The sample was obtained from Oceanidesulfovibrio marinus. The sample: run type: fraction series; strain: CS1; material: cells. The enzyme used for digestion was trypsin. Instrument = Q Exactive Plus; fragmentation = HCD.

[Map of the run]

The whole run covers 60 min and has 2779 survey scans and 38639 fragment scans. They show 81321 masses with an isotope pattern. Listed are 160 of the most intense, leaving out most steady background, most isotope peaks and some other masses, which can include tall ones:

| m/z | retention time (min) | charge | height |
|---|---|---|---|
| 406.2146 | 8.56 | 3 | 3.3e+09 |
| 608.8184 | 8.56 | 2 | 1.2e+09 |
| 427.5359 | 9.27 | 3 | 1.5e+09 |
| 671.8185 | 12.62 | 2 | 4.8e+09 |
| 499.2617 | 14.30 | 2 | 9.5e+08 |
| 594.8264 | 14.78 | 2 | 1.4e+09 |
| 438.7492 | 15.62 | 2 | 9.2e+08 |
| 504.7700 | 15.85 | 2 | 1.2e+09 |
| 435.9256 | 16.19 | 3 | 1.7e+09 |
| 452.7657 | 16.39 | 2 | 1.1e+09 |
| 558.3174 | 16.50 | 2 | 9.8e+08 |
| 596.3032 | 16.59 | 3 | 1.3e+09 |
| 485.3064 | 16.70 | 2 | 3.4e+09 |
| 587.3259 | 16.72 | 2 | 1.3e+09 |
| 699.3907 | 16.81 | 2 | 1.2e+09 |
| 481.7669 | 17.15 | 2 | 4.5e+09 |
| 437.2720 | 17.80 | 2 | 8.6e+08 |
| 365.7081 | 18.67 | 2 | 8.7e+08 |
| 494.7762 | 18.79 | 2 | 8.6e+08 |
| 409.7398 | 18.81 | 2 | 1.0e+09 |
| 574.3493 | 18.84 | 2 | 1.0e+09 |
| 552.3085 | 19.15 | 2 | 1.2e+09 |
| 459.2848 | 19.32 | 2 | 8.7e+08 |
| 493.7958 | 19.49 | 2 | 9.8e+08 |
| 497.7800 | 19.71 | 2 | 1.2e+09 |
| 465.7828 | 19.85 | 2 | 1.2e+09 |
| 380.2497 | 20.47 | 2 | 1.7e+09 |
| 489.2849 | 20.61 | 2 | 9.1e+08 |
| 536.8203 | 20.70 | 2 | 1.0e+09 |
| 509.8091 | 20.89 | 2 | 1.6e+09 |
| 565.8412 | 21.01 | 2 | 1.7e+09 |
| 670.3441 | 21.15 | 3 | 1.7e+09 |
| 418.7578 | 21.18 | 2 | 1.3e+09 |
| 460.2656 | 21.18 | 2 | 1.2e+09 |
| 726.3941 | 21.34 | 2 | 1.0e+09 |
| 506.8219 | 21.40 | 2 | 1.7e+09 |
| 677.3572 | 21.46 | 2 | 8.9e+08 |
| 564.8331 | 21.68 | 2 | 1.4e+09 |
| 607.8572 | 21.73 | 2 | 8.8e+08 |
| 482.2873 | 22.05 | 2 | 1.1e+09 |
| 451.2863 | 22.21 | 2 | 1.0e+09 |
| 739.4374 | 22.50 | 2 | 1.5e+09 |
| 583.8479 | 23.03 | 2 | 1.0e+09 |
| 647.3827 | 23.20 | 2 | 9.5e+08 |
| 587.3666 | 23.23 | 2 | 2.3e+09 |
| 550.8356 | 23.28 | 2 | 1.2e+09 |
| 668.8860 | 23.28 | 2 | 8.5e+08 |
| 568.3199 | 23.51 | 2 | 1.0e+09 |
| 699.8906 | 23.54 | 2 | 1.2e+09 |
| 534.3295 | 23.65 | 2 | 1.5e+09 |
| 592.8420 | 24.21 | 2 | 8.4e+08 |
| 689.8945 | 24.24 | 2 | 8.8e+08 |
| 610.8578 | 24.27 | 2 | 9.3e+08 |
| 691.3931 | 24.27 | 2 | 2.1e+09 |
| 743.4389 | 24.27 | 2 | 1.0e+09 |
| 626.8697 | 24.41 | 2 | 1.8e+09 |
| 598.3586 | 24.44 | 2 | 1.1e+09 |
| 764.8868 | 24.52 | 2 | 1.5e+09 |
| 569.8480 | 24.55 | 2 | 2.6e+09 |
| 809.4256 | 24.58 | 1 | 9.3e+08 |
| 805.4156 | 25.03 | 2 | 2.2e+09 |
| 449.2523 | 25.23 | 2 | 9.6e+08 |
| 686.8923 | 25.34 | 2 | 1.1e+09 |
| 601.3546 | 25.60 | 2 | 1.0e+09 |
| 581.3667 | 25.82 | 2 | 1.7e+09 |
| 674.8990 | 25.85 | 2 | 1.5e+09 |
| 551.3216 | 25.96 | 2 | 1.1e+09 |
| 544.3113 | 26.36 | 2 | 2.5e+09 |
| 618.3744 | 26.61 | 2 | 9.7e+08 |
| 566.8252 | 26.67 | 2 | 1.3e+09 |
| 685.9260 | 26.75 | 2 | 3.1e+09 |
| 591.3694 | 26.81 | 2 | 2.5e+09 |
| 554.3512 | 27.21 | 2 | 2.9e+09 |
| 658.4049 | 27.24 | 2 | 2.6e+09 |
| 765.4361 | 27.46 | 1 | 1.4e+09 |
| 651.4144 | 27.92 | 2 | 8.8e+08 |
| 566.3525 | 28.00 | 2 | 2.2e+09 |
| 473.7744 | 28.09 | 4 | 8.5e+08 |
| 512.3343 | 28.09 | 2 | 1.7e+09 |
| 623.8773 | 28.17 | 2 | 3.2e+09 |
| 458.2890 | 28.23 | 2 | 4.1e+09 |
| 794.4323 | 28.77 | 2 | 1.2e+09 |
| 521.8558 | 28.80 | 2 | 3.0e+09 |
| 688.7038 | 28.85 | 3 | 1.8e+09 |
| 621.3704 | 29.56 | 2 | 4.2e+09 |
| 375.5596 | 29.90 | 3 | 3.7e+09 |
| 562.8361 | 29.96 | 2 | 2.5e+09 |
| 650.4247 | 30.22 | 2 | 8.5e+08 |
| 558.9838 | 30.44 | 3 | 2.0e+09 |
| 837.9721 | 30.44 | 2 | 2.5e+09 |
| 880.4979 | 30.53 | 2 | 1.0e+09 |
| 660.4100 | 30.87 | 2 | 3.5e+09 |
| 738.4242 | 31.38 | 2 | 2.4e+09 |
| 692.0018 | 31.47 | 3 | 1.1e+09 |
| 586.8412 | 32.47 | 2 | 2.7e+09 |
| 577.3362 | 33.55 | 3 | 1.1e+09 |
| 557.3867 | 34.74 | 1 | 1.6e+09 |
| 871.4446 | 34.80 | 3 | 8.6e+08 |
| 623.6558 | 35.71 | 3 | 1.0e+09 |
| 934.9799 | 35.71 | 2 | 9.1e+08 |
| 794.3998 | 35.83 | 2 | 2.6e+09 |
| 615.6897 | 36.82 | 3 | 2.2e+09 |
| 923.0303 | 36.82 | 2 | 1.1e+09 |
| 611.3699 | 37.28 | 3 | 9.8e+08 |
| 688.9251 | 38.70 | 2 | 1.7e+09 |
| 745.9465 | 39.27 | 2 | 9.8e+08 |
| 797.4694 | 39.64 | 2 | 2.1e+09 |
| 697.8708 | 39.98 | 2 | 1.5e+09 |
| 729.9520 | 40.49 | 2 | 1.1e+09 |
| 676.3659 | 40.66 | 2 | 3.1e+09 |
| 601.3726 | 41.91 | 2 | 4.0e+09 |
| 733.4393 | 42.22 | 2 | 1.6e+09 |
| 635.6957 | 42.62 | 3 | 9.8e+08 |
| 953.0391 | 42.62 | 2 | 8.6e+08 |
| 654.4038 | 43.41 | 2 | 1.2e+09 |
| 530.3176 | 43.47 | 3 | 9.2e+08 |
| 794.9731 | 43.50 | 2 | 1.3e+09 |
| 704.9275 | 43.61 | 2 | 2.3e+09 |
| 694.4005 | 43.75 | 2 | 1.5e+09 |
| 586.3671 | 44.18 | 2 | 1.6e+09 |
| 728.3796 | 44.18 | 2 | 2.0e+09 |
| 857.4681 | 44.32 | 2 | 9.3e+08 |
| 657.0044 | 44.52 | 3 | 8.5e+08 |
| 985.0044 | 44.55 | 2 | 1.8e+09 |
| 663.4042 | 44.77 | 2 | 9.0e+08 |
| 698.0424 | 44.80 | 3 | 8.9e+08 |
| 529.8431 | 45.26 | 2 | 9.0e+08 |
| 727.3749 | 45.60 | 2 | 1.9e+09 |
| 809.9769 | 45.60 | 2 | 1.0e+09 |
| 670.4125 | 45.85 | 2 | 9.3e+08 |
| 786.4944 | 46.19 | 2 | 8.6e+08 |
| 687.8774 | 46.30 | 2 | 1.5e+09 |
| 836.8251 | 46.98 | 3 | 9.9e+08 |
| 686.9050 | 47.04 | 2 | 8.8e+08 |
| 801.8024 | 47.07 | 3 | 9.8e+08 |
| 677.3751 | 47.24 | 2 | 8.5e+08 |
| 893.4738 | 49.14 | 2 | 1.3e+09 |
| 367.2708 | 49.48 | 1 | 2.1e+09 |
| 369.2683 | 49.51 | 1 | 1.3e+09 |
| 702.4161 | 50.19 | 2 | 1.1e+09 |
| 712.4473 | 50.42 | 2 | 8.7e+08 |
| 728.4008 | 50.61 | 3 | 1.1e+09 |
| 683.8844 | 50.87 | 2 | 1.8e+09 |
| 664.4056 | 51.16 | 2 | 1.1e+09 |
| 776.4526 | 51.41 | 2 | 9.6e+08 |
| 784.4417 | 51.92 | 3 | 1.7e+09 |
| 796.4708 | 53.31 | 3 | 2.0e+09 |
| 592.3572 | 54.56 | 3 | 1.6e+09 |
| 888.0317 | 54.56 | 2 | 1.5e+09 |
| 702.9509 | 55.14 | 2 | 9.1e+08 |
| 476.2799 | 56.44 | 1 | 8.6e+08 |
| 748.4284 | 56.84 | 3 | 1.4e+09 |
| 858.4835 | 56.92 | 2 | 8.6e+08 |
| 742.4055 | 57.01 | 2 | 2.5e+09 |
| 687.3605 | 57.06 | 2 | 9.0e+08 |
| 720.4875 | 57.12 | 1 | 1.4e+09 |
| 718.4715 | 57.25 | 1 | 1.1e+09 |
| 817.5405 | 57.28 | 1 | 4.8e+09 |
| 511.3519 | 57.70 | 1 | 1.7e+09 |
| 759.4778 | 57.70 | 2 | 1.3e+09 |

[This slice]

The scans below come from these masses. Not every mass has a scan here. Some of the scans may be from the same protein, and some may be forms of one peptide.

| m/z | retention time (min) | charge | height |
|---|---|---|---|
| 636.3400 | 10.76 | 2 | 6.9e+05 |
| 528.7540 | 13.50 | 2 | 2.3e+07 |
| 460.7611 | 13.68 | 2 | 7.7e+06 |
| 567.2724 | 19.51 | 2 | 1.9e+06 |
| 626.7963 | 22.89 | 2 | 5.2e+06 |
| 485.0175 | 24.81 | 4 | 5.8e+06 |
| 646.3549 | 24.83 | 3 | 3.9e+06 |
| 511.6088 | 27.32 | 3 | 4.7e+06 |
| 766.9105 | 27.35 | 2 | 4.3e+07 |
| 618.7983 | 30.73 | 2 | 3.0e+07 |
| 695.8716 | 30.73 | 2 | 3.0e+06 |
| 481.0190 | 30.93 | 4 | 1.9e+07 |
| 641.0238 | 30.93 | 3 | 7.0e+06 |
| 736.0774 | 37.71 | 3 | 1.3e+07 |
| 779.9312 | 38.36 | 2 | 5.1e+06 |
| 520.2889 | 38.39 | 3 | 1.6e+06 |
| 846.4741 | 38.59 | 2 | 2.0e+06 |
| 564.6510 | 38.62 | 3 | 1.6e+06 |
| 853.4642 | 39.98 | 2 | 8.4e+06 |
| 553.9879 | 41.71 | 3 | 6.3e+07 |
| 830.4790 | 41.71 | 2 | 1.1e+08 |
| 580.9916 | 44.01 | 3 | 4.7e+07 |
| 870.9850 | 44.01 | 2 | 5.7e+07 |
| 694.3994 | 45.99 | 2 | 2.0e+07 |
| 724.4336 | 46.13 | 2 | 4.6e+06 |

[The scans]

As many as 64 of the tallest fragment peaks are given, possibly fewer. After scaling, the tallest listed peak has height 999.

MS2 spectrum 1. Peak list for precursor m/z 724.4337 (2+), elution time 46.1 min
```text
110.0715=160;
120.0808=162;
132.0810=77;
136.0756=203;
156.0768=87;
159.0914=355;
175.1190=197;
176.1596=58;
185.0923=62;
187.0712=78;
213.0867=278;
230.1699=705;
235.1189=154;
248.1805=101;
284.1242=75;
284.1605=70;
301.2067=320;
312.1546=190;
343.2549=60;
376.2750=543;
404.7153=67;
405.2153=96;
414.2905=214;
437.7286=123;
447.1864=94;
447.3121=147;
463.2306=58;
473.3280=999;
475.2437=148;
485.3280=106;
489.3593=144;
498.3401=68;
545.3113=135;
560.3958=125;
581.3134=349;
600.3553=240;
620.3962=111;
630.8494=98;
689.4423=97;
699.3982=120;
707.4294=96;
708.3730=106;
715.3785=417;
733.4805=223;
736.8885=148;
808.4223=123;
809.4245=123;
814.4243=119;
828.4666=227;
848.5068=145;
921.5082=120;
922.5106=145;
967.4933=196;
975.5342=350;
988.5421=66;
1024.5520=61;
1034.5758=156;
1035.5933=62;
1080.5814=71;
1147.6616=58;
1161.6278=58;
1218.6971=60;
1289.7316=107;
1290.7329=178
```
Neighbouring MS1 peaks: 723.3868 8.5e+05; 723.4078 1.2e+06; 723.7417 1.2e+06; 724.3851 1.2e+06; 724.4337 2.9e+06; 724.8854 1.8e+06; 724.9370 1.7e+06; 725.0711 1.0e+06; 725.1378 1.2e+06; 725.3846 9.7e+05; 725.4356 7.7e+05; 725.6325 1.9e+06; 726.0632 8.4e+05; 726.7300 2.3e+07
Identified fragments: Imm-F 120.0808 | intact tag 230.1699 | b1+ 301.2067 | y1+ 376.2750 | b2+ 414.2905 | y2+ 473.3280 | b3+ 485.3280 | b4+ 600.3553 | y3+ 620.3962 | b5+ 715.3785 | y4+ 733.4805 | b6+ 828.4666 | y5+ 848.5068 | b7+ 975.5342 | y7+ 1034.5758 | y8+ 1147.6616
First choice: [TMT6plex]-ALADDLFPK[TMT6plex], probability 0.99
Protein: Glutamine--fructose-6-phosphate aminotransferase [isomerizing] (glmS, A0ABX6NHY8)

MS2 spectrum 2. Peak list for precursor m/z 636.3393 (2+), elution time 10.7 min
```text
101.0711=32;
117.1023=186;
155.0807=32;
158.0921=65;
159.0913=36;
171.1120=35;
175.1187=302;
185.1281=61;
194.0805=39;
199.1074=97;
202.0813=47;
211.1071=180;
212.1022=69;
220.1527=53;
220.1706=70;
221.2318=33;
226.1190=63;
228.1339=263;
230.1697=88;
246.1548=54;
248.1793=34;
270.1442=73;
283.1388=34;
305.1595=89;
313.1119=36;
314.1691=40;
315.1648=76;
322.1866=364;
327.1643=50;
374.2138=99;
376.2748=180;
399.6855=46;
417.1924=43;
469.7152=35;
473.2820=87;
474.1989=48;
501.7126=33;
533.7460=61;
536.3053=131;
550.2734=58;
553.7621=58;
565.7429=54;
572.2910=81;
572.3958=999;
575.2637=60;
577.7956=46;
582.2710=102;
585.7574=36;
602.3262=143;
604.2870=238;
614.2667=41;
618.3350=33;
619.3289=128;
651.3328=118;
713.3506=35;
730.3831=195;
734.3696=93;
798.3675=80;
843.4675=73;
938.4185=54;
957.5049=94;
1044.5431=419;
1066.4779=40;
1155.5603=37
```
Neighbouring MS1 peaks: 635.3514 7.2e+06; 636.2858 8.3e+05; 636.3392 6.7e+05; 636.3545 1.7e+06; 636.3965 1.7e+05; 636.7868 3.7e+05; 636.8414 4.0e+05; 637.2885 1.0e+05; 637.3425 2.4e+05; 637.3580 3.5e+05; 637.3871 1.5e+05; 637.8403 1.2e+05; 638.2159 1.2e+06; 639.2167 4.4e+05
Identified fragments: Imm-Q 101.0711 | y1-NH3+ 158.0921 | y1+ 175.1187 | b2-NH3+ 211.1071 | b2+ 228.1339 | y2+ 246.1548 | b3+ 315.1648 | y3+ 374.2138 | y4+ 473.2820 | y10-H2O++ 577.7956 | y5+ 602.3262 | y6-NH3+ 713.3506 | y6+ 730.3831 | y7+ 843.4675 | y8+ 957.5049 | y9+ 1044.5431
First choice: VQSNLQEVQAR, probability 0.99
Protein: Glutamine--fructose-6-phosphate aminotransferase [isomerizing] (glmS, A0ABX6NHY8)

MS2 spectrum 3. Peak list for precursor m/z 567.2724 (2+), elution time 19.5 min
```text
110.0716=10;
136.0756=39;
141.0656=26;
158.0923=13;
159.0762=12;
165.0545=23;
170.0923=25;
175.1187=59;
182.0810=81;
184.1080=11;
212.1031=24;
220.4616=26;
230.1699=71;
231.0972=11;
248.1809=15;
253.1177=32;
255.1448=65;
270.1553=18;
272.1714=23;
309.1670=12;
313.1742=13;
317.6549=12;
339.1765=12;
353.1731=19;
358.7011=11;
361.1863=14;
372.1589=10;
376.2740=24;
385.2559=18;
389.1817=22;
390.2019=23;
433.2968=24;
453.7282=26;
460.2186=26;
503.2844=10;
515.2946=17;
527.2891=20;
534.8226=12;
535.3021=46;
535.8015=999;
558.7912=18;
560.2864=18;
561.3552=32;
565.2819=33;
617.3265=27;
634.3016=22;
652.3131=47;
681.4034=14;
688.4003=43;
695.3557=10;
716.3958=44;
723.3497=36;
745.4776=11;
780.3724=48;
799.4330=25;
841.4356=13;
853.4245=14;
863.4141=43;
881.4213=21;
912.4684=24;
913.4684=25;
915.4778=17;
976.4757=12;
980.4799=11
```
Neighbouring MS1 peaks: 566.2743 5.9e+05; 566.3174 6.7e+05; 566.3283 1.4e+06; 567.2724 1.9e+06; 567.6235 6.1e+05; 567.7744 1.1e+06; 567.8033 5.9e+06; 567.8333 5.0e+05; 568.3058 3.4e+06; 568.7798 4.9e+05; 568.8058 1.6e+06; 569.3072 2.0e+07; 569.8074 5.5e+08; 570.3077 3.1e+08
Identified fragments: Imm-Y 136.0756 | y1+ 182.0810 | intact tag 230.1699 | y2+ 253.1177 | b3+ 565.2819 | b4-H2O+ 634.3016 | b4+ 652.3131 | a5+ 695.3557 | b5+ 723.3497 | b6+ 780.3724 | a7+ 853.4245 | b7-H2O+ 863.4141 | b7+ 881.4213
First choice: [TMT6plex]-GYDSAGTAY, probability 0.99
Protein: Glutamine--fructose-6-phosphate aminotransferase [isomerizing] (glmS, A0ABX6NHY8)

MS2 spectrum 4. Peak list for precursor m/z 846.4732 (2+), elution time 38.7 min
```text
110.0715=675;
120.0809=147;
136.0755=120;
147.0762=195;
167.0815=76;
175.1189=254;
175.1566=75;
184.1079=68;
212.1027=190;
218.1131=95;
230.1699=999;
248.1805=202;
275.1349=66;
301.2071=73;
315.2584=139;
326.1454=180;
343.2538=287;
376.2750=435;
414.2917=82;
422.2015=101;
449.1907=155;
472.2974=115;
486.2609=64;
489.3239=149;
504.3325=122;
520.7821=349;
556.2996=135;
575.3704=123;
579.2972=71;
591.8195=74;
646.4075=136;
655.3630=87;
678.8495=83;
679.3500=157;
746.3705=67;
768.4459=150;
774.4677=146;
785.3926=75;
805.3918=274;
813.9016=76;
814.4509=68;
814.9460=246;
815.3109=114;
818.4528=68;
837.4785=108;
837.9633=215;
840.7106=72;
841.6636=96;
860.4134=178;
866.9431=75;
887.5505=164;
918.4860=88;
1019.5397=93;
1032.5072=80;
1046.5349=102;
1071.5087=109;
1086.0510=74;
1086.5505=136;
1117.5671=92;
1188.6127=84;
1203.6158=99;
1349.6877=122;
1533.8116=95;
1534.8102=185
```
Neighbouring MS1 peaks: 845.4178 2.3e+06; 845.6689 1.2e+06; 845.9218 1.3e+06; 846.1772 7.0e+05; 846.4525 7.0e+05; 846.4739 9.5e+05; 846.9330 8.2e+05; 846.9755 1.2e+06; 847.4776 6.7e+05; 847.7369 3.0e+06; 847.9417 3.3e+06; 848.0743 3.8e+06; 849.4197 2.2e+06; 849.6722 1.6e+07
Identified fragments: intact tag 230.1699 | a1+ 315.2584 | b1+ 343.2538 | y1+ 376.2750 | b2+ 472.2974 | y2+ 504.3325 | y3+ 575.3704 | y4+ 646.4075 | y5+ 774.4677 | b4+ 805.3918 | p-NH3++ 837.9633 | y6+ 887.5505 | b6+ 1046.5349 | b7+ 1117.5671 | b8+ 1188.6127 | y8-NH3+ 1203.6158 | y9+ 1349.6877
First choice: [TMT6plex]-IEW[Dioxidation]DIQAAQK[TMT6plex], probability 0.90
Protein: Glutamine--fructose-6-phosphate aminotransferase [isomerizing] (glmS, A0ABX6NHY8)

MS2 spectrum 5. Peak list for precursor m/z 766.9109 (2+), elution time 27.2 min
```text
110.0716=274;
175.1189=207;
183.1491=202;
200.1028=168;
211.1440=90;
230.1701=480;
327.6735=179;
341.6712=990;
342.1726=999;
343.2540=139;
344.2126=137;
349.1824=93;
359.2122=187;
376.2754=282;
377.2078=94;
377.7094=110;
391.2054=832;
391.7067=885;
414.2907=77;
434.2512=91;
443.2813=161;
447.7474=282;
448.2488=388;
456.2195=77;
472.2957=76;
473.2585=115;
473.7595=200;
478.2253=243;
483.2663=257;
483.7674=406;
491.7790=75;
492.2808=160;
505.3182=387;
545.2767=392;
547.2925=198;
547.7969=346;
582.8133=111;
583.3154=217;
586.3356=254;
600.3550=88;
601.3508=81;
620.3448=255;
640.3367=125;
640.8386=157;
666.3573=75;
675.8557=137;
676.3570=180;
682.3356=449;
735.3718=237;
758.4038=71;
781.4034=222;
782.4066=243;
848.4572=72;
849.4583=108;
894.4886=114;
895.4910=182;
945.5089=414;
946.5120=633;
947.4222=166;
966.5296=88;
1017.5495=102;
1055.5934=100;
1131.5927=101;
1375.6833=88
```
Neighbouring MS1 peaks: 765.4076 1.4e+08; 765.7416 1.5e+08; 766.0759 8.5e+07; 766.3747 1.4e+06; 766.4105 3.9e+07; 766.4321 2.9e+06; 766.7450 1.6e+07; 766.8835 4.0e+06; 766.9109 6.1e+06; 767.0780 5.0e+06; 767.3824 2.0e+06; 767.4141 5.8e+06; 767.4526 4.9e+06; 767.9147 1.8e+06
Identified fragments: y1+ 175.1189 | intact tag 230.1701 | y3+ 349.1824 | b1+ 359.2122 | b2+ 472.2957 | y4+ 478.2253 | b3+ 600.3550 | b7+ 1055.5934
First choice: [TMT6plex]-EIQVQIDESSR, probability 0.90
Protein: HAMP domain-containing protein (E8L03_05900, A0ABX6NFC7)
Probable co-eluting peptide: [TMT6plex]-EADHVIAQANAPLDDEK[TMT6plex] [z=3] - y1+ 376.2754 | y2+ 505.3182 | b3+ 545.2767 | y3+ 620.3448 | b4+ 682.3356 | y4+ 735.3718 | b5+ 781.4034 | y5+ 848.4572 | b6+ 894.4886 | y6+ 945.5089

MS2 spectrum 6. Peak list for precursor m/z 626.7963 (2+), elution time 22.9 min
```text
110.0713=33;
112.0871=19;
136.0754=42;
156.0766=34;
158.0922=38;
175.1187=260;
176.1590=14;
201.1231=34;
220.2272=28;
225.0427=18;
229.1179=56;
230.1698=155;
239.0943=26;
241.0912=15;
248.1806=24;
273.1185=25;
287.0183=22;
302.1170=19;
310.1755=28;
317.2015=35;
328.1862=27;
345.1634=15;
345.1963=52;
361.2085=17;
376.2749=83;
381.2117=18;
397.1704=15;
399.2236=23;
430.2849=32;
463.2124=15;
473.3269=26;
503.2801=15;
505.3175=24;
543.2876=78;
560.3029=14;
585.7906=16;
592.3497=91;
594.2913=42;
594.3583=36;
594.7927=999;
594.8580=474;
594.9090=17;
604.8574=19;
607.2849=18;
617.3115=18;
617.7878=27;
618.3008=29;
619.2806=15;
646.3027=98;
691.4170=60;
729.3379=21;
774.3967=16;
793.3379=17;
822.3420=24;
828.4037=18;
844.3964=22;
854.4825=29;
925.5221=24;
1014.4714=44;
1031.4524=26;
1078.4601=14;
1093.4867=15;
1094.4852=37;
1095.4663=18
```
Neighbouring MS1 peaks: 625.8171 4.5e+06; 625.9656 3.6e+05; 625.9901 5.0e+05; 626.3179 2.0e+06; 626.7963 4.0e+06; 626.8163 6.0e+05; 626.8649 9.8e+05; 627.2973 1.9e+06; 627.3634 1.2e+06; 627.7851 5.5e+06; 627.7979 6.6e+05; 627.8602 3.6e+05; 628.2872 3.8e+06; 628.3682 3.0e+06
Identified fragments: Imm-R-NH3 112.0871 | y1-NH3+ 158.0922 | y1+ 175.1187 | intact tag 230.1698 | y2-NH3+ 273.1185 | a1+ 317.2015 | b1+ 345.1963 | a2+ 503.2801 | y5-CH4SO+ 543.2876 | p-CH4SO++ 594.7927 | y5+ 607.2849 | p-H2O++ 617.7878 | b3+ 646.3027 | b4-CH4SO+ 729.3379 | b4+ 793.3379 | b5-CH4SO+ 828.4037 | y7-CH4SO+ 844.3964 | b7-CH4SO+ 1014.4714 | b7+ 1078.4601
First choice: [TMT6plex]-DWDM[Oxidation]VADR, probability 0.95
Protein: HAMP domain-containing protein (E8L03_05900, A0ABX6NFC7)

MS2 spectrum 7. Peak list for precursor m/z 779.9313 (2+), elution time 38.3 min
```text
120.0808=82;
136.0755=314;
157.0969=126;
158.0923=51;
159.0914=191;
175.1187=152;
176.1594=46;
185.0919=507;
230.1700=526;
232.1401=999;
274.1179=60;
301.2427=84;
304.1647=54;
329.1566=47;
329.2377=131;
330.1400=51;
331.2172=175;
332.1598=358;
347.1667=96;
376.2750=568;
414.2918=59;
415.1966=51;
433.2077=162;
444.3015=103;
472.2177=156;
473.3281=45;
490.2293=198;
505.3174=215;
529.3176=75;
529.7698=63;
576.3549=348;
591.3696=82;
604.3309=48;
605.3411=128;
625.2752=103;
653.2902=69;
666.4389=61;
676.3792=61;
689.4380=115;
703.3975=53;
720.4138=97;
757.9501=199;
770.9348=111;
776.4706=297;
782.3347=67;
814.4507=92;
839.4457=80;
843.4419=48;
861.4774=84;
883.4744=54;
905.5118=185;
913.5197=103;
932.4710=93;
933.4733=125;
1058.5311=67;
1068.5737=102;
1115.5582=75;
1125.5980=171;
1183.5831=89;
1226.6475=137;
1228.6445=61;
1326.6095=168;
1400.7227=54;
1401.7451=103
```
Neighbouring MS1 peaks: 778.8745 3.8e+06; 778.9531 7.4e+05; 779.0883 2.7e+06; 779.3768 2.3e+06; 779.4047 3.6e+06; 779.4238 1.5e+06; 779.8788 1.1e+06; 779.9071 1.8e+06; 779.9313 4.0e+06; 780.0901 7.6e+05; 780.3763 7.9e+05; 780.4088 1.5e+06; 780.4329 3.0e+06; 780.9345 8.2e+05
Identified fragments: Imm-F 120.0808 | Imm-Y 136.0755 | intact tag 230.1700 | b1+ 331.2172 | y1+ 376.2750 | b2+ 444.3015 | b3+ 591.3696 | y4+ 605.3411 | y5+ 676.3792 | b4+ 720.4138 | y6+ 839.4457 | b5+ 883.4744 | y8+ 1115.5582 | b9+ 1183.5831 | y9+ 1228.6445
First choice: [TMT6plex]-TIFEYAGGDK[TMT6plex], probability 0.99
Protein: Chromosome partitioning protein ParA (DQK91_09210, A0A6P1ZHI6)

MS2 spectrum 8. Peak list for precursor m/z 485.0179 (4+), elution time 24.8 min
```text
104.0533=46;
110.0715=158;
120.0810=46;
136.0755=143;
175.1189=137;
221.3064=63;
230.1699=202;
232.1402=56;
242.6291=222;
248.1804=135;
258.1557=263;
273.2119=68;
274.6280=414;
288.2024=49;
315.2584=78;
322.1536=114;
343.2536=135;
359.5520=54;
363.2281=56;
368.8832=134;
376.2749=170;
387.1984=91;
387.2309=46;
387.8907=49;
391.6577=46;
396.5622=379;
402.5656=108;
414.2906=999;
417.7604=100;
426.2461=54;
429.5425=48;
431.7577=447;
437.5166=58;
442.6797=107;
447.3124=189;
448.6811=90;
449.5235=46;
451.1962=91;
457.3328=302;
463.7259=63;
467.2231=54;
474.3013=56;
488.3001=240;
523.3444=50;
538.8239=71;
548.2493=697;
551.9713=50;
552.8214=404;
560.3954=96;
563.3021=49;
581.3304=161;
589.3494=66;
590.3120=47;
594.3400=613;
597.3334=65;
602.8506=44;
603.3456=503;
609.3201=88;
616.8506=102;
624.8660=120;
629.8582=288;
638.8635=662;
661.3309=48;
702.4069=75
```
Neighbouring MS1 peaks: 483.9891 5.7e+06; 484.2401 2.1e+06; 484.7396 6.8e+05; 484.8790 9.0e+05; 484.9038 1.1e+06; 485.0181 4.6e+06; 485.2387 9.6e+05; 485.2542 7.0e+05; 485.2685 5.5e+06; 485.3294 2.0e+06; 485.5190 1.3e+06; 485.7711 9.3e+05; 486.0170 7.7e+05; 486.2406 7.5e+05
Identified fragments: Imm-M 104.0533 | Imm-H 110.0715 | y1+ 175.1189 | intact tag 230.1699 | y4-CH4SO++ 242.6291 | y2-CH4SO+ 258.1557 | y4++ 274.6280 | y2+ 322.1536 | b4++ 363.2281 | b7+++ 368.8832 | y3-CH4SO+ 387.1984 | b8+++ 402.5656 | b9+++ 426.2461 | b5++ 431.7577 | y3+ 451.1962 | b6++ 488.3001 | y4+ 548.2493 | b7++ 552.8214 | b8-H2O++ 594.3400 | y5-CH4SO+ 597.3334 | b8++ 603.3456 | b9-H2O++ 629.8582 | b9++ 638.8635 | y5+ 661.3309
First choice: [TMT6plex]-RIPEHLETALPEM[Oxidation]R, probability 0.99
Protein: Glutamine--fructose-6-phosphate aminotransferase [isomerizing] (glmS, A0ABX6NHY8)

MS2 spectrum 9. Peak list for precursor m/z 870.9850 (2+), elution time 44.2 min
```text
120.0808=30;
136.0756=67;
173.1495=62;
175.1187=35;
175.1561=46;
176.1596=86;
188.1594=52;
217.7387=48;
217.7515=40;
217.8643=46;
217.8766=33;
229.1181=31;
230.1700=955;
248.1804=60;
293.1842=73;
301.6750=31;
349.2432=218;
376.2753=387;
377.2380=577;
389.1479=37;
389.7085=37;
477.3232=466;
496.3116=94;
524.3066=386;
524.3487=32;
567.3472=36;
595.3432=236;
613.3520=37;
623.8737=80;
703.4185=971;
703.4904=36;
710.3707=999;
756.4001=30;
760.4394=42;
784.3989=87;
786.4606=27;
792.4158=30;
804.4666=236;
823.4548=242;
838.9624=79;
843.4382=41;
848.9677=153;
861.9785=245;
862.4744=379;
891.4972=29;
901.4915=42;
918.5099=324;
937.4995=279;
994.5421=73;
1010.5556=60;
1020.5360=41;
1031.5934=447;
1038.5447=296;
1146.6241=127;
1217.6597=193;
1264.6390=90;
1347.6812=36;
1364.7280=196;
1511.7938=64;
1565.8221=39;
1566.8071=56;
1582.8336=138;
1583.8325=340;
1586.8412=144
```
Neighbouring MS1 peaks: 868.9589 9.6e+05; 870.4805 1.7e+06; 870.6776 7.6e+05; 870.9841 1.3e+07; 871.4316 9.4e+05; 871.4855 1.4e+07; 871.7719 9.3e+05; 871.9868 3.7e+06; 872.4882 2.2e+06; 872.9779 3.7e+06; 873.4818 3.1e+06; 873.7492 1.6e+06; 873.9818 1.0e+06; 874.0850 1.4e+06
Identified fragments: Imm-F 120.0808 | internal-DI 229.1181 | intact tag 230.1700 | a1+ 349.2432 | y1+ 376.2753 | b1+ 377.2380 | y2+ 477.3232 | a2+ 496.3116 | b2+ 524.3066 | a3+ 567.3472 | b3+ 595.3432 | y4+ 703.4185 | b4+ 710.3707 | y5-H2O+ 786.4606 | y5+ 804.4666 | b5+ 823.4548 | p-H2O++ 861.9785 | p-NH3++ 862.4744 | y6+ 918.5099 | b6+ 937.4995 | a7+ 1010.5556 | b7-H2O+ 1020.5360 | y7+ 1031.5934 | b7+ 1038.5447 | y8+ 1146.6241 | y9+ 1217.6597 | b9+ 1264.6390 | b10-H2O+ 1347.6812 | y10+ 1364.7280
First choice: [TMT6plex]-FFADINTPETK[TMT6plex], probability 0.99
Protein: HAMP domain-containing protein (E8L03_05900, A0ABX6NFC7)

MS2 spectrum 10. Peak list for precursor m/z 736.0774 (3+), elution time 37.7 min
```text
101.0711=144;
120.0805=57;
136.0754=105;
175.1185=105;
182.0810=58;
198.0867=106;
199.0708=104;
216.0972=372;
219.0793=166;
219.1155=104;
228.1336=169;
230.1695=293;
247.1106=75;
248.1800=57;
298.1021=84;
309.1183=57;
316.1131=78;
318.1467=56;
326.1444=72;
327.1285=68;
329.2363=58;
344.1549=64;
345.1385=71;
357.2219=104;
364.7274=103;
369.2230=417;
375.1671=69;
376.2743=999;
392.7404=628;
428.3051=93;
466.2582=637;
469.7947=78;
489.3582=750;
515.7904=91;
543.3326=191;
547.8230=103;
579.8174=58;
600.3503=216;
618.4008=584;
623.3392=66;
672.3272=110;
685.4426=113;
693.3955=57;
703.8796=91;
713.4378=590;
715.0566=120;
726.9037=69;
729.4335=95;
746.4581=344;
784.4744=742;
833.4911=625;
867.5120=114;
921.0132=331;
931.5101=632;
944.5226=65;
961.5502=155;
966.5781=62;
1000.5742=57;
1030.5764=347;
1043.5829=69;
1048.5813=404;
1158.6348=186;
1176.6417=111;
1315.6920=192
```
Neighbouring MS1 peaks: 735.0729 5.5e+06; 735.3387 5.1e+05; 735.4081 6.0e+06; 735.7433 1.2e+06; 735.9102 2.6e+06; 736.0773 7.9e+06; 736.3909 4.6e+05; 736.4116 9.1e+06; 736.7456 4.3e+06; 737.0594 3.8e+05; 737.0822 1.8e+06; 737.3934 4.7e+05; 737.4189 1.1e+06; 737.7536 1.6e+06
Identified fragments: Imm-Q 101.0711 | internal-QS-H2O 198.0867 | internal-QS 216.0972 | internal-AM[Oxidation] 219.0793 | internal-M[Oxidation]V-CO 219.1155 | internal-VQ 228.1336 | intact tag 230.1695 | internal-M[Oxidation]V 247.1106 | internal-AM[Oxidation]V 318.1467 | internal-QSQ-H2O 326.1444 | internal-SQE-H2O 327.1285 | b1+ 329.2363 | internal-QSQ 344.1549 | internal-SQE 345.1385 | y4-H2O++ 364.7274 | internal-M[Oxidation]VQ 375.1671 | y1+ 376.2743 | b2+ 428.3051 | y2+ 489.3582 | y7-H2O++ 515.7904 | b3+ 543.3326 | y8-H2O++ 579.8174 | b4+ 600.3503 | y3+ 618.4008 | a5+ 685.4426 | b5+ 713.4378 | y4-NH3+ 729.4335 | y4+ 746.4581 | b6+ 784.4744 | y5+ 833.4911 | b7-CH4SO+ 867.5120 | b7+ 931.5101 | y6-NH3+ 944.5226 | y6+ 961.5502 | b8-CH4SO+ 966.5781 | b8+ 1030.5764 | y7+ 1048.5813 | b9+ 1158.6348 | y8+ 1176.6417
First choice: [TMT6plex]-VVDGIAM[Oxidation]VQSQSQELK[TMT6plex], probability 0.99
Protein: HAMP domain-containing protein (E8L03_05900, A0ABX6NFC7)

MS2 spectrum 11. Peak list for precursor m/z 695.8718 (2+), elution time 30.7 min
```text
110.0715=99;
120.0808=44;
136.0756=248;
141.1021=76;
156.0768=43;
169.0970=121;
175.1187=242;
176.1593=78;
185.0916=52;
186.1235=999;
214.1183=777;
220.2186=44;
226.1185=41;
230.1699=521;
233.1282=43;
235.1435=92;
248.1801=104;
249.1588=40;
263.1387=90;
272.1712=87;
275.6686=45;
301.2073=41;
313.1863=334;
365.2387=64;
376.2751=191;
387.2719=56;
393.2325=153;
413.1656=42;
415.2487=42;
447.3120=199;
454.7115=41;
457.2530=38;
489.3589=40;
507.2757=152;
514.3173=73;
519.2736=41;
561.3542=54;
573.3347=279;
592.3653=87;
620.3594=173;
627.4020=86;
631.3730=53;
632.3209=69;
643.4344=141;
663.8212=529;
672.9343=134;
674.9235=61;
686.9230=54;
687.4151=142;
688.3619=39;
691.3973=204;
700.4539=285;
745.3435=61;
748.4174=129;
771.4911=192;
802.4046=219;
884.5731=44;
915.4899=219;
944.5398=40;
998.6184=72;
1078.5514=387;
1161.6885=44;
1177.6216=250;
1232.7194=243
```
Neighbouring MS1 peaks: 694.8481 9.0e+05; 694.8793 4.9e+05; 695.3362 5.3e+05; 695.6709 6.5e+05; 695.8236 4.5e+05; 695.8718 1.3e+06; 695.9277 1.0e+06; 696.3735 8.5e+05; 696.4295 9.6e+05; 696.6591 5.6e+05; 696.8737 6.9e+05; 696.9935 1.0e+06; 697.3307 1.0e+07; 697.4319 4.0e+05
Identified fragments: Imm-Y 136.0756 | y1+ 175.1187 | a2+ 186.1235 | b2+ 214.1183 | internal-VY-CO 235.1435 | internal-VY 263.1387 | b3+ 313.1863 | y3+ 387.2719 | y5+ 573.3347 | y6+ 688.3619 | y7+ 802.4046 | y8+ 915.4899 | y9+ 1078.5514 | y10+ 1177.6216
First choice: NVVYLNDGELVR, probability 0.99
Protein: Glutamine--fructose-6-phosphate aminotransferase [isomerizing] (glmS, A0ABX6NHY8)

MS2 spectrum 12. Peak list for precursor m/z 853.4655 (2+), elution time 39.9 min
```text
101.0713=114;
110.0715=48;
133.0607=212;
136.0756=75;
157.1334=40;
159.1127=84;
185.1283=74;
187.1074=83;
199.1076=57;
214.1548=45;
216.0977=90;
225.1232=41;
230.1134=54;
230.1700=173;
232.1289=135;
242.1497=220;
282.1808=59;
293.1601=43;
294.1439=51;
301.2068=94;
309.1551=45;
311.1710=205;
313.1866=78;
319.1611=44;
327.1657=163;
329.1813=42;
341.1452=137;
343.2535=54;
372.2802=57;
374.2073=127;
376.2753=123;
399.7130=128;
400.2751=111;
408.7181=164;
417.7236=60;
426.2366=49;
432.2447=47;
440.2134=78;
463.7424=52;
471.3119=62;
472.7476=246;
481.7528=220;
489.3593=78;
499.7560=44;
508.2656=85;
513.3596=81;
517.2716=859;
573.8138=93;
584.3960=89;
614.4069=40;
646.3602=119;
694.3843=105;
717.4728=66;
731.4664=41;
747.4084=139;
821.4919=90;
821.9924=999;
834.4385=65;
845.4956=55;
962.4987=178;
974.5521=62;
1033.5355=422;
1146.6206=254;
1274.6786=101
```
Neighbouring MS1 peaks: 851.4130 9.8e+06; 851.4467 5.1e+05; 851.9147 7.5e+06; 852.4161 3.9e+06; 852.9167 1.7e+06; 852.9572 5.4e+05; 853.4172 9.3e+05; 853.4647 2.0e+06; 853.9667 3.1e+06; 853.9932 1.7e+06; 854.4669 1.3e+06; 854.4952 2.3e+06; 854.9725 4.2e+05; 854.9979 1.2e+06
Identified fragments: Imm-Q 101.0713 | y1+ 133.0607 | intact tag 230.1700 | y2+ 232.1289 | internal-QLS-H2O 311.1710 | internal-QAL 313.1866 | y3+ 319.1611 | internal-QLS 329.1813 | b1+ 343.2535 | y4+ 432.2447 | b4+ 646.3602 | b5+ 747.4084 | b6+ 834.4385 | b7+ 962.4987 | b8+ 1033.5355 | b9+ 1146.6206 | b10+ 1274.6786
First choice: [TMT6plex]-ISSETSQALQLSVN, probability 0.99
Protein: HAMP domain-containing protein (E8L03_05900, A0ABX6NFC7)

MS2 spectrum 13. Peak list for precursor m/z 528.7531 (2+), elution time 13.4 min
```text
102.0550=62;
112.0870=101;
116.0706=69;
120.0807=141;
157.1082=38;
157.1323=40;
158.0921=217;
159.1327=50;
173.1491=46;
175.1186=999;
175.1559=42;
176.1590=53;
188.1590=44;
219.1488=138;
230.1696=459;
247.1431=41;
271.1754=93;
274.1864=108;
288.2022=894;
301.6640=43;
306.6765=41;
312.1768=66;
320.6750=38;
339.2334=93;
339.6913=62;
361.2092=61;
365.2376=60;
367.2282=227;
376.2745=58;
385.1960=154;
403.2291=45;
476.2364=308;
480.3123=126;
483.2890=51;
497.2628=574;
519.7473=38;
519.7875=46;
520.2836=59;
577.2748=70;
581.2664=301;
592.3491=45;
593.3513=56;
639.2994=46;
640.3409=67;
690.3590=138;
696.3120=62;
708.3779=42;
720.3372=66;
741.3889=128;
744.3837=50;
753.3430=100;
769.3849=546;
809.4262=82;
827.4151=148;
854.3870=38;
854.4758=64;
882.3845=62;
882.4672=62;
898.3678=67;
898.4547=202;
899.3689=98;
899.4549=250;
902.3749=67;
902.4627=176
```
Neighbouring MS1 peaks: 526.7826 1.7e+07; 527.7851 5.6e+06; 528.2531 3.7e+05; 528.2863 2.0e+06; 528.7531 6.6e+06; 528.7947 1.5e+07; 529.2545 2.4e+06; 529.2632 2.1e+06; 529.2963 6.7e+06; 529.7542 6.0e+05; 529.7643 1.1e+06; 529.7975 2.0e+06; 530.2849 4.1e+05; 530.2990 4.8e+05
Identified fragments: Imm-E 102.0550 | Imm-R-NH3 112.0870 | y1-H2O+ 157.1082 | y1-NH3+ 158.0921 | y1+ 175.1186 | intact tag 230.1696 | b1+ 361.2092 | b2+ 476.2364 | p-H2O++ 519.7473 | y5+ 581.2664 | b3+ 639.2994 | b5+ 753.3430 | a6+ 854.3870 | b6+ 882.3845
First choice: [TMT6plex]-MDYGGER, probability 0.98
Protein: Chromosome partitioning protein ParA (DQK91_09210, A0A6P1ZHI6)

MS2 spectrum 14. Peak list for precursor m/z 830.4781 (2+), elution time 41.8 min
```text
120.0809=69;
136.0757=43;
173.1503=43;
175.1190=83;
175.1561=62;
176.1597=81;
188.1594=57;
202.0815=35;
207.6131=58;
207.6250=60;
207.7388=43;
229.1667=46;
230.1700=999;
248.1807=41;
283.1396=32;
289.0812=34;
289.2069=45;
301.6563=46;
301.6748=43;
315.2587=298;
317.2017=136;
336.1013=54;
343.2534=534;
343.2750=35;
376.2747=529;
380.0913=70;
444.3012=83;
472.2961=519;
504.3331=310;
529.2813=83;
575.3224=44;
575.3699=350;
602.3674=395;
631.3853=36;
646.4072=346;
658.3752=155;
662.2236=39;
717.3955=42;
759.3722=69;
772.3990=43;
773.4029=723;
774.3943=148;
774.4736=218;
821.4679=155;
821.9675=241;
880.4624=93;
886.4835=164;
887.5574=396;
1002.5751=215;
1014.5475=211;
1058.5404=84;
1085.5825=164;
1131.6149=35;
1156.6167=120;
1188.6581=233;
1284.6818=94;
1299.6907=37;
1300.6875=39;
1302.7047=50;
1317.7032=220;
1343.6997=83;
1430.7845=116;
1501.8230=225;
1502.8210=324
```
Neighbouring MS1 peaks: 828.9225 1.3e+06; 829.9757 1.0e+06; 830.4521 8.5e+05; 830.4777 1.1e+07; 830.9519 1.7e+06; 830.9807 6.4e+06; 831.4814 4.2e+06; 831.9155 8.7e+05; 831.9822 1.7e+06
Compared with scan 4, the neutral mass is about 31.99 Da lighter. The peaks in common include that scan's b1+, b2+, y1+, y2+, y3+, y4+, y5+ and y6+. Shifted by that mass: scan 4's b4+ to 773.4029, b6+ to 1014.5475, b7+ to 1085.5825, b8+ to 1156.6167, y9+ to 1317.7032.
Identified fragments: intact tag 230.1700 | a1+ 315.2587 | b1+ 343.2534 | y1+ 376.2747 | a2+ 444.3012 | b2+ 472.2961 | y2+ 504.3331 | y3+ 575.3699 | y4+ 646.4072 | b3+ 658.3752 | b4+ 773.4029 | y5+ 774.4736 | p-H2O++ 821.4679 | p-NH3++ 821.9675 | b5+ 886.4835 | y6+ 887.5574 | y7+ 1002.5751 | b6+ 1014.5475 | b7+ 1085.5825 | b8+ 1156.6167 | y8+ 1188.6581 | b9+ 1284.6818 | y9-H2O+ 1299.6907 | y9-H2O+ iso1 1300.6875 | y9+ 1317.7032
First choice: [TMT6plex]-IEWDIQAAQK[TMT6plex], probability 0.99
Protein: Glutamine--fructose-6-phosphate aminotransferase [isomerizing] (glmS, A0ABX6NHY8)

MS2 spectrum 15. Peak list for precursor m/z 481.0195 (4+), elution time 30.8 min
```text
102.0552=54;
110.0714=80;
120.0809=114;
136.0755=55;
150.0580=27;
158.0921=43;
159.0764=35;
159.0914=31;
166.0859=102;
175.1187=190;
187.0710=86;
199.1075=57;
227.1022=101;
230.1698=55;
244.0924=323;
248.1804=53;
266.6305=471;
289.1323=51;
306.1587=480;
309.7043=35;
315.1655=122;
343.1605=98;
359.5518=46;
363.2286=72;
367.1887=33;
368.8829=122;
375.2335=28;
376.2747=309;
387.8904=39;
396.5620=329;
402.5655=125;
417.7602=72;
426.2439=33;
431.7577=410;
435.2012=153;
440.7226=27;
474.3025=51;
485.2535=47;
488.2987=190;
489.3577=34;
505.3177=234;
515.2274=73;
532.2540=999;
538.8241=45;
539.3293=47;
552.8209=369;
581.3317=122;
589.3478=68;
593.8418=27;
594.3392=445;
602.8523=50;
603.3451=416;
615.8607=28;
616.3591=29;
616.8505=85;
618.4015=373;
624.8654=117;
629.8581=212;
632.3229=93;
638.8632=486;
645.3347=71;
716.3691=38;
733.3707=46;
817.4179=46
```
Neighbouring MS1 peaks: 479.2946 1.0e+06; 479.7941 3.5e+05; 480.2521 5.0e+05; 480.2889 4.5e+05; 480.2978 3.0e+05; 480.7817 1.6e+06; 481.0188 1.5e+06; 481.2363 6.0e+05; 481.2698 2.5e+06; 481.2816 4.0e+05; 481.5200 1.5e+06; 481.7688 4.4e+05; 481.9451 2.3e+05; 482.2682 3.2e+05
Relative to scan 8, the neutral mass is about 15.99 Da lighter. Recurring here: scan 8's b6++, b7++, b7+++, b8++, b8+++, b9++, b9+++ and y1+. Shifted by that mass, divided by the ion's charge: scan 8's y2+ to 306.1587, y3+ to 435.2012, y4+ to 532.2540, y4++ to 266.6305, y5+ to 645.3347.
Identified fragments: Imm-E 102.0552 | Imm-H 110.0714 | y1-NH3+ 158.0921 | y1+ 175.1187 | internal-PE-CO 199.1075 | internal-PE 227.1022 | intact tag 230.1698 | y4++ 266.6305 | y2-NH3+ 289.1323 | y2+ 306.1587 | b4++ 363.2286 | b7+++ 368.8829 | b8+++ 402.5655 | b9+++ 426.2439 | b5++ 431.7577 | y3+ 435.2012 | b6++ 488.2987 | y4-NH3+ 515.2274 | y4+ 532.2540 | b7++ 552.8209 | b8-H2O++ 594.3392 | b8++ 603.3451 | b9-H2O++ 629.8581 | b9++ 638.8632 | y5+ 645.3347 | y6+ 716.3691 | y7+ 817.4179
First choice: [TMT6plex]-RIPEHLETALPEMR, probability 0.99
Protein: Glutamine--fructose-6-phosphate aminotransferase [isomerizing] (glmS, A0ABX6NHY8)

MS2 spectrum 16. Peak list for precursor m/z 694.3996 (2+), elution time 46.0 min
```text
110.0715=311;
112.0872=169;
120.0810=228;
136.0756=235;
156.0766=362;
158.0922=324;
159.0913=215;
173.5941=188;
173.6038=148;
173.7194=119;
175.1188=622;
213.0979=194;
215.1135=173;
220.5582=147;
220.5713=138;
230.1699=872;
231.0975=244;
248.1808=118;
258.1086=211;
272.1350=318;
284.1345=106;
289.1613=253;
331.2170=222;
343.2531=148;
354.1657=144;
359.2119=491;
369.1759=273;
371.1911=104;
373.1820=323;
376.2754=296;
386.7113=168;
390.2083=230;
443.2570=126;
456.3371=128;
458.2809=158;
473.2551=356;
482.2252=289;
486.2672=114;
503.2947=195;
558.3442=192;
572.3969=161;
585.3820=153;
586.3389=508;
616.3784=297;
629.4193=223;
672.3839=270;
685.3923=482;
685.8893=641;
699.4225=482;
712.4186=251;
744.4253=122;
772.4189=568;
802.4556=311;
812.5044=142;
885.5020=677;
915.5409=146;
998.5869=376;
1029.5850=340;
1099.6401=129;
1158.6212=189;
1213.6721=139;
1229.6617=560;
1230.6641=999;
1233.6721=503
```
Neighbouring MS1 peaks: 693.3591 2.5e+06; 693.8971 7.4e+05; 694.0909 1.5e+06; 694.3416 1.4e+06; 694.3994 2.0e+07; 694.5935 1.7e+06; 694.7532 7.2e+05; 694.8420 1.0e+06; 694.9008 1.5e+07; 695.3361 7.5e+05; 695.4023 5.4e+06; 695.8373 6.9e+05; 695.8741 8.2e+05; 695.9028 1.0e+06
Identified fragments: Imm-R-NH3 112.0872 | y1-NH3+ 158.0922 | Imm-W 159.0913 | y1+ 175.1188 | y2-NH3+ 215.1135 | intact tag 230.1699 | y3-NH3+ 272.1350 | y3+ 289.1613 | a1+ 331.2170 | b1+ 359.2119 | y4-NH3+ 373.1820 | y4+ 390.2083 | b2+ 473.2551 | y5-NH3+ 486.2672 | y5+ 503.2947 | a3+ 558.3442 | b3+ 586.3389 | y6+ 616.3784 | p-H2O++ 685.3923 | p-NH3++ 685.8893 | a4+ 744.4253 | b4+ 772.4189 | y7+ 802.4556 | b5+ 885.5020 | y8+ 915.5409 | b6+ 998.5869 | y9+ 1029.5850 | b7+ 1099.6401 | b9+ 1213.6721
First choice: [TMT6plex]-ENLWLLTGGR, probability 0.99
Protein: Chromosome partitioning protein ParA (DQK91_09210, A0A6P1ZHI6)

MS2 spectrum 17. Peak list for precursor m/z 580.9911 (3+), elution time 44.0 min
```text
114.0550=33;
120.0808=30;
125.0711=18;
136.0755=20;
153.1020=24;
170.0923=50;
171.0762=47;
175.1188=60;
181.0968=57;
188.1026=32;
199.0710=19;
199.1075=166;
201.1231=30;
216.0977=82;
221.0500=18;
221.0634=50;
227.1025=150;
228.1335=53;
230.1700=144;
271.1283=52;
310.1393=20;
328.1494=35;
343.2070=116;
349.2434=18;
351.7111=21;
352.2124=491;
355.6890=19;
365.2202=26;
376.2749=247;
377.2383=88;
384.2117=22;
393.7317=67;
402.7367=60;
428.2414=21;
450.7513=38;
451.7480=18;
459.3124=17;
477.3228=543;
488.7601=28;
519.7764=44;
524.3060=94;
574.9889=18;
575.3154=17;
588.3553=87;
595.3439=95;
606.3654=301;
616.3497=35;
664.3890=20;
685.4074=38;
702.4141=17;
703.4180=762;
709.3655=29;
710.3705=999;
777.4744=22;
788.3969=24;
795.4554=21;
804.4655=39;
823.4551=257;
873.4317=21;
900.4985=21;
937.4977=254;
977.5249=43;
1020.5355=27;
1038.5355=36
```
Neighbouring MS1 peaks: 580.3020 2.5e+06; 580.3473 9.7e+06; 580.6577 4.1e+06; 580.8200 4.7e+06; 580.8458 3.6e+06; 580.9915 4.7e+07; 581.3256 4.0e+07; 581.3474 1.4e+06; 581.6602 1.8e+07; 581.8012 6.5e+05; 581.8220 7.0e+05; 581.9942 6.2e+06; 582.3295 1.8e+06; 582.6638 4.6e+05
Same neutral mass as scan 9, at another charge and at about the same time. Shared peaks include scan 9's b4+, b5+, b6+, b7+, y1+, y2+, y4+ and y5+.
Identified fragments: Imm-F 120.0808 | internal-TP-H2O 181.0968 | internal-NT-CO 188.1026 | internal-TP 199.1075 | internal-NT 216.0977 | internal-PE 227.1025 | internal-IN 228.1335 | intact tag 230.1700 | internal-TPE-H2O 310.1393 | internal-TPE 328.1494 | y4-H2O++ 343.2070 | a1+ 349.2434 | y4++ 352.2124 | y1+ 376.2749 | b1+ 377.2383 | y5-H2O++ 393.7317 | y5++ 402.7367 | y6-H2O++ 450.7513 | y2-H2O+ 459.3124 | y2+ 477.3228 | b2+ 524.3060 | p-H2O+++ 574.9889 | p-NH3+++ 575.3154 | y3-H2O+ 588.3553 | b3+ 595.3439 | y3+ 606.3654 | y4-H2O+ 685.4074 | y4+ 703.4180 | b4+ 710.3705 | a5+ 795.4554 | y5+ 804.4655 | b5+ 823.4551 | y6-H2O+ 900.4985 | b6+ 937.4977 | b7-H2O+ 1020.5355 | b7+ 1038.5355
First choice: [TMT6plex]-FFADINTPETK[TMT6plex], probability 0.99
Protein: HAMP domain-containing protein (E8L03_05900, A0ABX6NFC7)

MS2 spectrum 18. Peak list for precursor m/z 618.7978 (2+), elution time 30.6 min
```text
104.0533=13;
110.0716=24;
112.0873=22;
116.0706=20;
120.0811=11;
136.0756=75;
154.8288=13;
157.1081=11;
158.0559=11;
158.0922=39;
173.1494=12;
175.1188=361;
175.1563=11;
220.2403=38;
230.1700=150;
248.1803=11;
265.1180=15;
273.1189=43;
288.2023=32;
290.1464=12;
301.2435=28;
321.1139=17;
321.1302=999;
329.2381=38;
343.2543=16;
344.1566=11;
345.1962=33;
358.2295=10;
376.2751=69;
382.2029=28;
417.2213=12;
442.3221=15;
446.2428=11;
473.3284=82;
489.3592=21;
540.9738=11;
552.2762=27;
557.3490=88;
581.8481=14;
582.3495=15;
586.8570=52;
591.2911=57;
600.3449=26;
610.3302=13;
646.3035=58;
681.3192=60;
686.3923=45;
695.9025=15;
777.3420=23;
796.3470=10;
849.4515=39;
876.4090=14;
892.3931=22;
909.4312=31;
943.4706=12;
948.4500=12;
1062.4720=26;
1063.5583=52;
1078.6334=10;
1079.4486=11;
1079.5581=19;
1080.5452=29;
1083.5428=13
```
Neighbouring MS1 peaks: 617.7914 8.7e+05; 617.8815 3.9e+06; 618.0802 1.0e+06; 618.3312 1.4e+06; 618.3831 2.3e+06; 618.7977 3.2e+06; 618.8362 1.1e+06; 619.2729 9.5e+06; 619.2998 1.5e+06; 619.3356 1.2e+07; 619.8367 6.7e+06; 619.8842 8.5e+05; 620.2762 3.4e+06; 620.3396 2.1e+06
Relative to scan 6, this peptide measures about 16.00 Da lighter. Recurring here: scan 6's b1+, b3+ and y1+. Moved by the same mass: that scan's b4+ to 777.3420, b7+ to 1062.4720, y5+ to 591.2911.
Identified fragments: Imm-M 104.0533 | Imm-R-NH3 112.0873 | y1-H2O+ 157.1081 | y1-NH3+ 158.0922 | y1+ 175.1188 | intact tag 230.1700 | y2-NH3+ 273.1189 | y2+ 290.1464 | y3-NH3+ 344.1566 | b1+ 345.1962 | y5+ 591.2911 | b3+ 646.3035 | b4+ 777.3420 | b5+ 876.4090 | y7+ 892.3931 | b7+ 1062.4720
First choice: [TMT6plex]-DWDMVADR, probability 0.99
Protein: HAMP domain-containing protein (E8L03_05900, A0ABX6NFC7)
Probable co-eluting peptide: [TMT6plex]-VLDEYVDR [z=2] - b2+ 442.3221 | y4+ 552.2762 | b3+ 557.3490 | y5+ 681.3192 | b4+ 686.3923 | y6+ 796.3470 | b5+ 849.4515 | y7+ 909.4312

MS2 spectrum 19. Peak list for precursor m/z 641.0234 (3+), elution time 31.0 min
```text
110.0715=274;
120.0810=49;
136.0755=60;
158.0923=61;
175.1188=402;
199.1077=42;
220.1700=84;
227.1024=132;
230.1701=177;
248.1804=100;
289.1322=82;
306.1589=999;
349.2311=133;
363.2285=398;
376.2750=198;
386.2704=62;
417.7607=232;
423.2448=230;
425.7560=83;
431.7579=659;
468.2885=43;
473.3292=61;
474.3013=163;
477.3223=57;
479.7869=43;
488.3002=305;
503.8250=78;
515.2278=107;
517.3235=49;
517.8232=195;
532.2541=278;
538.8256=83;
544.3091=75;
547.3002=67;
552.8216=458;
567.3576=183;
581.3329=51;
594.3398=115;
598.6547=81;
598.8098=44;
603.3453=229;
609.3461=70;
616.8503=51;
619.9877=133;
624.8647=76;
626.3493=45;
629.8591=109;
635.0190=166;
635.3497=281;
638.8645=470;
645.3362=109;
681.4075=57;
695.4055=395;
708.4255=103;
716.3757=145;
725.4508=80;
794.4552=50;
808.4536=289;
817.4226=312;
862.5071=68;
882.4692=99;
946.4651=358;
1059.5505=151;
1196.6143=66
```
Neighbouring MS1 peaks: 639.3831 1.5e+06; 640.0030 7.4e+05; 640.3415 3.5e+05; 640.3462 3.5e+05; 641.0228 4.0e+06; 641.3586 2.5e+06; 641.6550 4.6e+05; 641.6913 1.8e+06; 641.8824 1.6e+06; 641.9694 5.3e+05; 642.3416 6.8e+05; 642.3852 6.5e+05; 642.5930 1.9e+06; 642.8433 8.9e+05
The same neutral mass as scan 15, at another charge and at about the same time. The peaks in common include that scan's b8++, b9++, y1+, y2+, y4+, y5+, y6+ and y7+.
Identified fragments: Imm-H 110.0715 | y1-NH3+ 158.0923 | y1+ 175.1188 | internal-PE-CO 199.1077 | internal-PE 227.1024 | intact tag 230.1701 | y2-NH3+ 289.1322 | y2+ 306.1589 | b4++ 363.2285 | b1+ 386.2704 | b5-NH3++ 423.2448 | b5++ 431.7579 | b6-NH3++ 479.7869 | b6++ 488.3002 | y4-NH3+ 515.2278 | y4+ 532.2541 | b7-NH3++ 544.3091 | b7++ 552.8216 | b8-H2O++ 594.3398 | y10++ 598.8098 | b8++ 603.3453 | b9-H2O++ 629.8591 | p-H2O+++ 635.0190 | p-NH3+++ 635.3497 | b9++ 638.8645 | y5+ 645.3362 | b10++ 695.4055 | b4-NH3+ 708.4255 | y6+ 716.3757 | b4+ 725.4508 | b12++ 808.4536 | y7+ 817.4226 | b5+ 862.5071 | y8+ 946.4651 | y9+ 1059.5505 | y10+ 1196.6143
First choice: [TMT6plex]-RIPEHLETALPEMR, probability 0.99
Protein: Glutamine--fructose-6-phosphate aminotransferase [isomerizing] (glmS, A0ABX6NHY8)

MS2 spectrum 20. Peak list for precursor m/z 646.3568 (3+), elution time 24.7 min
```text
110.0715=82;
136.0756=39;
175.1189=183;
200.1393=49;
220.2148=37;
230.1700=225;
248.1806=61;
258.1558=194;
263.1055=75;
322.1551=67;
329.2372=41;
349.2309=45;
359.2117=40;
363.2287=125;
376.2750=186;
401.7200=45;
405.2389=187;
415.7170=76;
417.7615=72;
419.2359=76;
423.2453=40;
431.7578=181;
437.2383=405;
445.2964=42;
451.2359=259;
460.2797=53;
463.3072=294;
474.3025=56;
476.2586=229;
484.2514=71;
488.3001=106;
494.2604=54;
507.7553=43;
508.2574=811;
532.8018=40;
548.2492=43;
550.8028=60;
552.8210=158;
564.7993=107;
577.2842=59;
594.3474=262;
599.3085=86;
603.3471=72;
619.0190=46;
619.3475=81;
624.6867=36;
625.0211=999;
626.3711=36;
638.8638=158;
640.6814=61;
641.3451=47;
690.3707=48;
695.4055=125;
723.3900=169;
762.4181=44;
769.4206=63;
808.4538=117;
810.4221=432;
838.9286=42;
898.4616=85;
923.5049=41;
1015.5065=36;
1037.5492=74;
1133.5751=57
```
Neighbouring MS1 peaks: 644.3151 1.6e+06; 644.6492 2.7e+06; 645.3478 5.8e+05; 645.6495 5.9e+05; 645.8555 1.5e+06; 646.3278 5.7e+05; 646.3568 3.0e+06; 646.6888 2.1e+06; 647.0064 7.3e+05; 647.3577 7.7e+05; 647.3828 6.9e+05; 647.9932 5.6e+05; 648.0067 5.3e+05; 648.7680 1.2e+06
Same neutral mass as scan 8, at another charge and at about the same time. Recurring here: that scan's b5++, b6++, b7++, b8++, b9++, y1+, y2+ and y4+.
Identified fragments: Imm-H 110.0715 | y1+ 175.1189 | intact tag 230.1700 | y2-CH4SO+ 258.1558 | y2+ 322.1551 | b4++ 363.2287 | b5-NH3++ 423.2453 | b5++ 431.7578 | y4-CH4SO+ 484.2514 | b6++ 488.3001 | y4+ 548.2492 | b7++ 552.8210 | b8++ 603.3471 | p-CH4SO+++ 625.0211 | b9++ 638.8638 | p-NH3+++ 640.6814 | b10++ 695.4055 | y7-CH4SO+ 769.4206 | b12++ 808.4538 | y8-CH4SO+ 898.4616
First choice: [TMT6plex]-RIPEHLETALPEM[Oxidation]R, probability 0.99
Protein: Glutamine--fructose-6-phosphate aminotransferase [isomerizing] (glmS, A0ABX6NHY8)

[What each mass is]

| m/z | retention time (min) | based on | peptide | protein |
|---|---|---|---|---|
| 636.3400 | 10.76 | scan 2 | VQSNLQEVQAR | glmS |
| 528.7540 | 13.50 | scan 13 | [TMT6plex]-MDYGGER | Chromosome partitioning protein ParA (A0A6P1ZHI6) |
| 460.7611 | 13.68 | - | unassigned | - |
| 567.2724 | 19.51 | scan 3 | [TMT6plex]-GYDSAGTAY | glmS |
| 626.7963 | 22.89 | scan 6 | [TMT6plex]-DWDM[Oxidation]VADR | HAMP domain-containing protein (A0ABX6NFC7) |
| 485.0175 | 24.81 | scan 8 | [TMT6plex]-RIPEHLETALPEM[Oxidation]R | glmS |
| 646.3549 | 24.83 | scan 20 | [TMT6plex]-RIPEHLETALPEM[Oxidation]R | glmS |
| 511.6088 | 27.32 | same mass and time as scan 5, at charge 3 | [TMT6plex]-EIQVQIDESSR | HAMP domain-containing protein (A0ABX6NFC7) |
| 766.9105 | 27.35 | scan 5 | [TMT6plex]-EIQVQIDESSR | HAMP domain-containing protein (A0ABX6NFC7) |
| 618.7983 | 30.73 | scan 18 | [TMT6plex]-DWDMVADR | HAMP domain-containing protein (A0ABX6NFC7) |
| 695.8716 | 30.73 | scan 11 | NVVYLNDGELVR | glmS |
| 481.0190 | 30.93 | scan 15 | [TMT6plex]-RIPEHLETALPEMR | glmS |
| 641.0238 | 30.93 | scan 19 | [TMT6plex]-RIPEHLETALPEMR | glmS |
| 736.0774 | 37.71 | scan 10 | [TMT6plex]-VVDGIAM[Oxidation]VQSQSQELK[TMT6plex] | HAMP domain-containing protein (A0ABX6NFC7) |
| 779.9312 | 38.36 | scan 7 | [TMT6plex]-TIFEYAGGDK[TMT6plex] | Chromosome partitioning protein ParA (A0A6P1ZHI6) |
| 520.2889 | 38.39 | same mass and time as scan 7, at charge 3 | [TMT6plex]-TIFEYAGGDK[TMT6plex] | Chromosome partitioning protein ParA (A0A6P1ZHI6) |
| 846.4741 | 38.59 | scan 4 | [TMT6plex]-IEW[Dioxidation]DIQAAQK[TMT6plex] | glmS |
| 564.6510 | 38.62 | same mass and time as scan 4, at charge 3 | [TMT6plex]-IEW[Dioxidation]DIQAAQK[TMT6plex] | glmS |
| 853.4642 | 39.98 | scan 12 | [TMT6plex]-ISSETSQALQLSVN | HAMP domain-containing protein (A0ABX6NFC7) |
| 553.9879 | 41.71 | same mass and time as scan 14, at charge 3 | [TMT6plex]-IEWDIQAAQK[TMT6plex] | glmS |
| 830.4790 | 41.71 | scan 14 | [TMT6plex]-IEWDIQAAQK[TMT6plex] | glmS |
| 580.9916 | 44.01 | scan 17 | [TMT6plex]-FFADINTPETK[TMT6plex] | HAMP domain-containing protein (A0ABX6NFC7) |
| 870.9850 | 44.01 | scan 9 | [TMT6plex]-FFADINTPETK[TMT6plex] | HAMP domain-containing protein (A0ABX6NFC7) |
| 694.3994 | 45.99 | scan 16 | [TMT6plex]-ENLWLLTGGR | Chromosome partitioning protein ParA (A0A6P1ZHI6) |
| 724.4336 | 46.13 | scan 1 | [TMT6plex]-ALADDLFPK[TMT6plex] | glmS |

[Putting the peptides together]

- Scans 1, 2, 3, 4, 8, 11, 14, 15, 19 and 20: 6 peptides of Glutamine--fructose-6-phosphate aminotransferase [isomerizing] (glmS, A0ABX6NHY8). These scans cover residues 28-36, 213-224, 248-257, 448-461 and 530-549 of its 615 residues.
- Scans 5, 6, 9, 10, 12, 17 and 18: 5 peptides of HAMP domain-containing protein (E8L03_05900, A0ABX6NFC7). These scans cover residues 138-148, 160-167, 358-368, 422-437 and 586-599 of its 624 residues.
- Scans 7, 13 and 16: 3 peptides of Chromosome partitioning protein ParA (DQK91_09210, A0A6P1ZHI6). These scans cover residues 114-123, 135-141 and 261-270 of its 288 residues.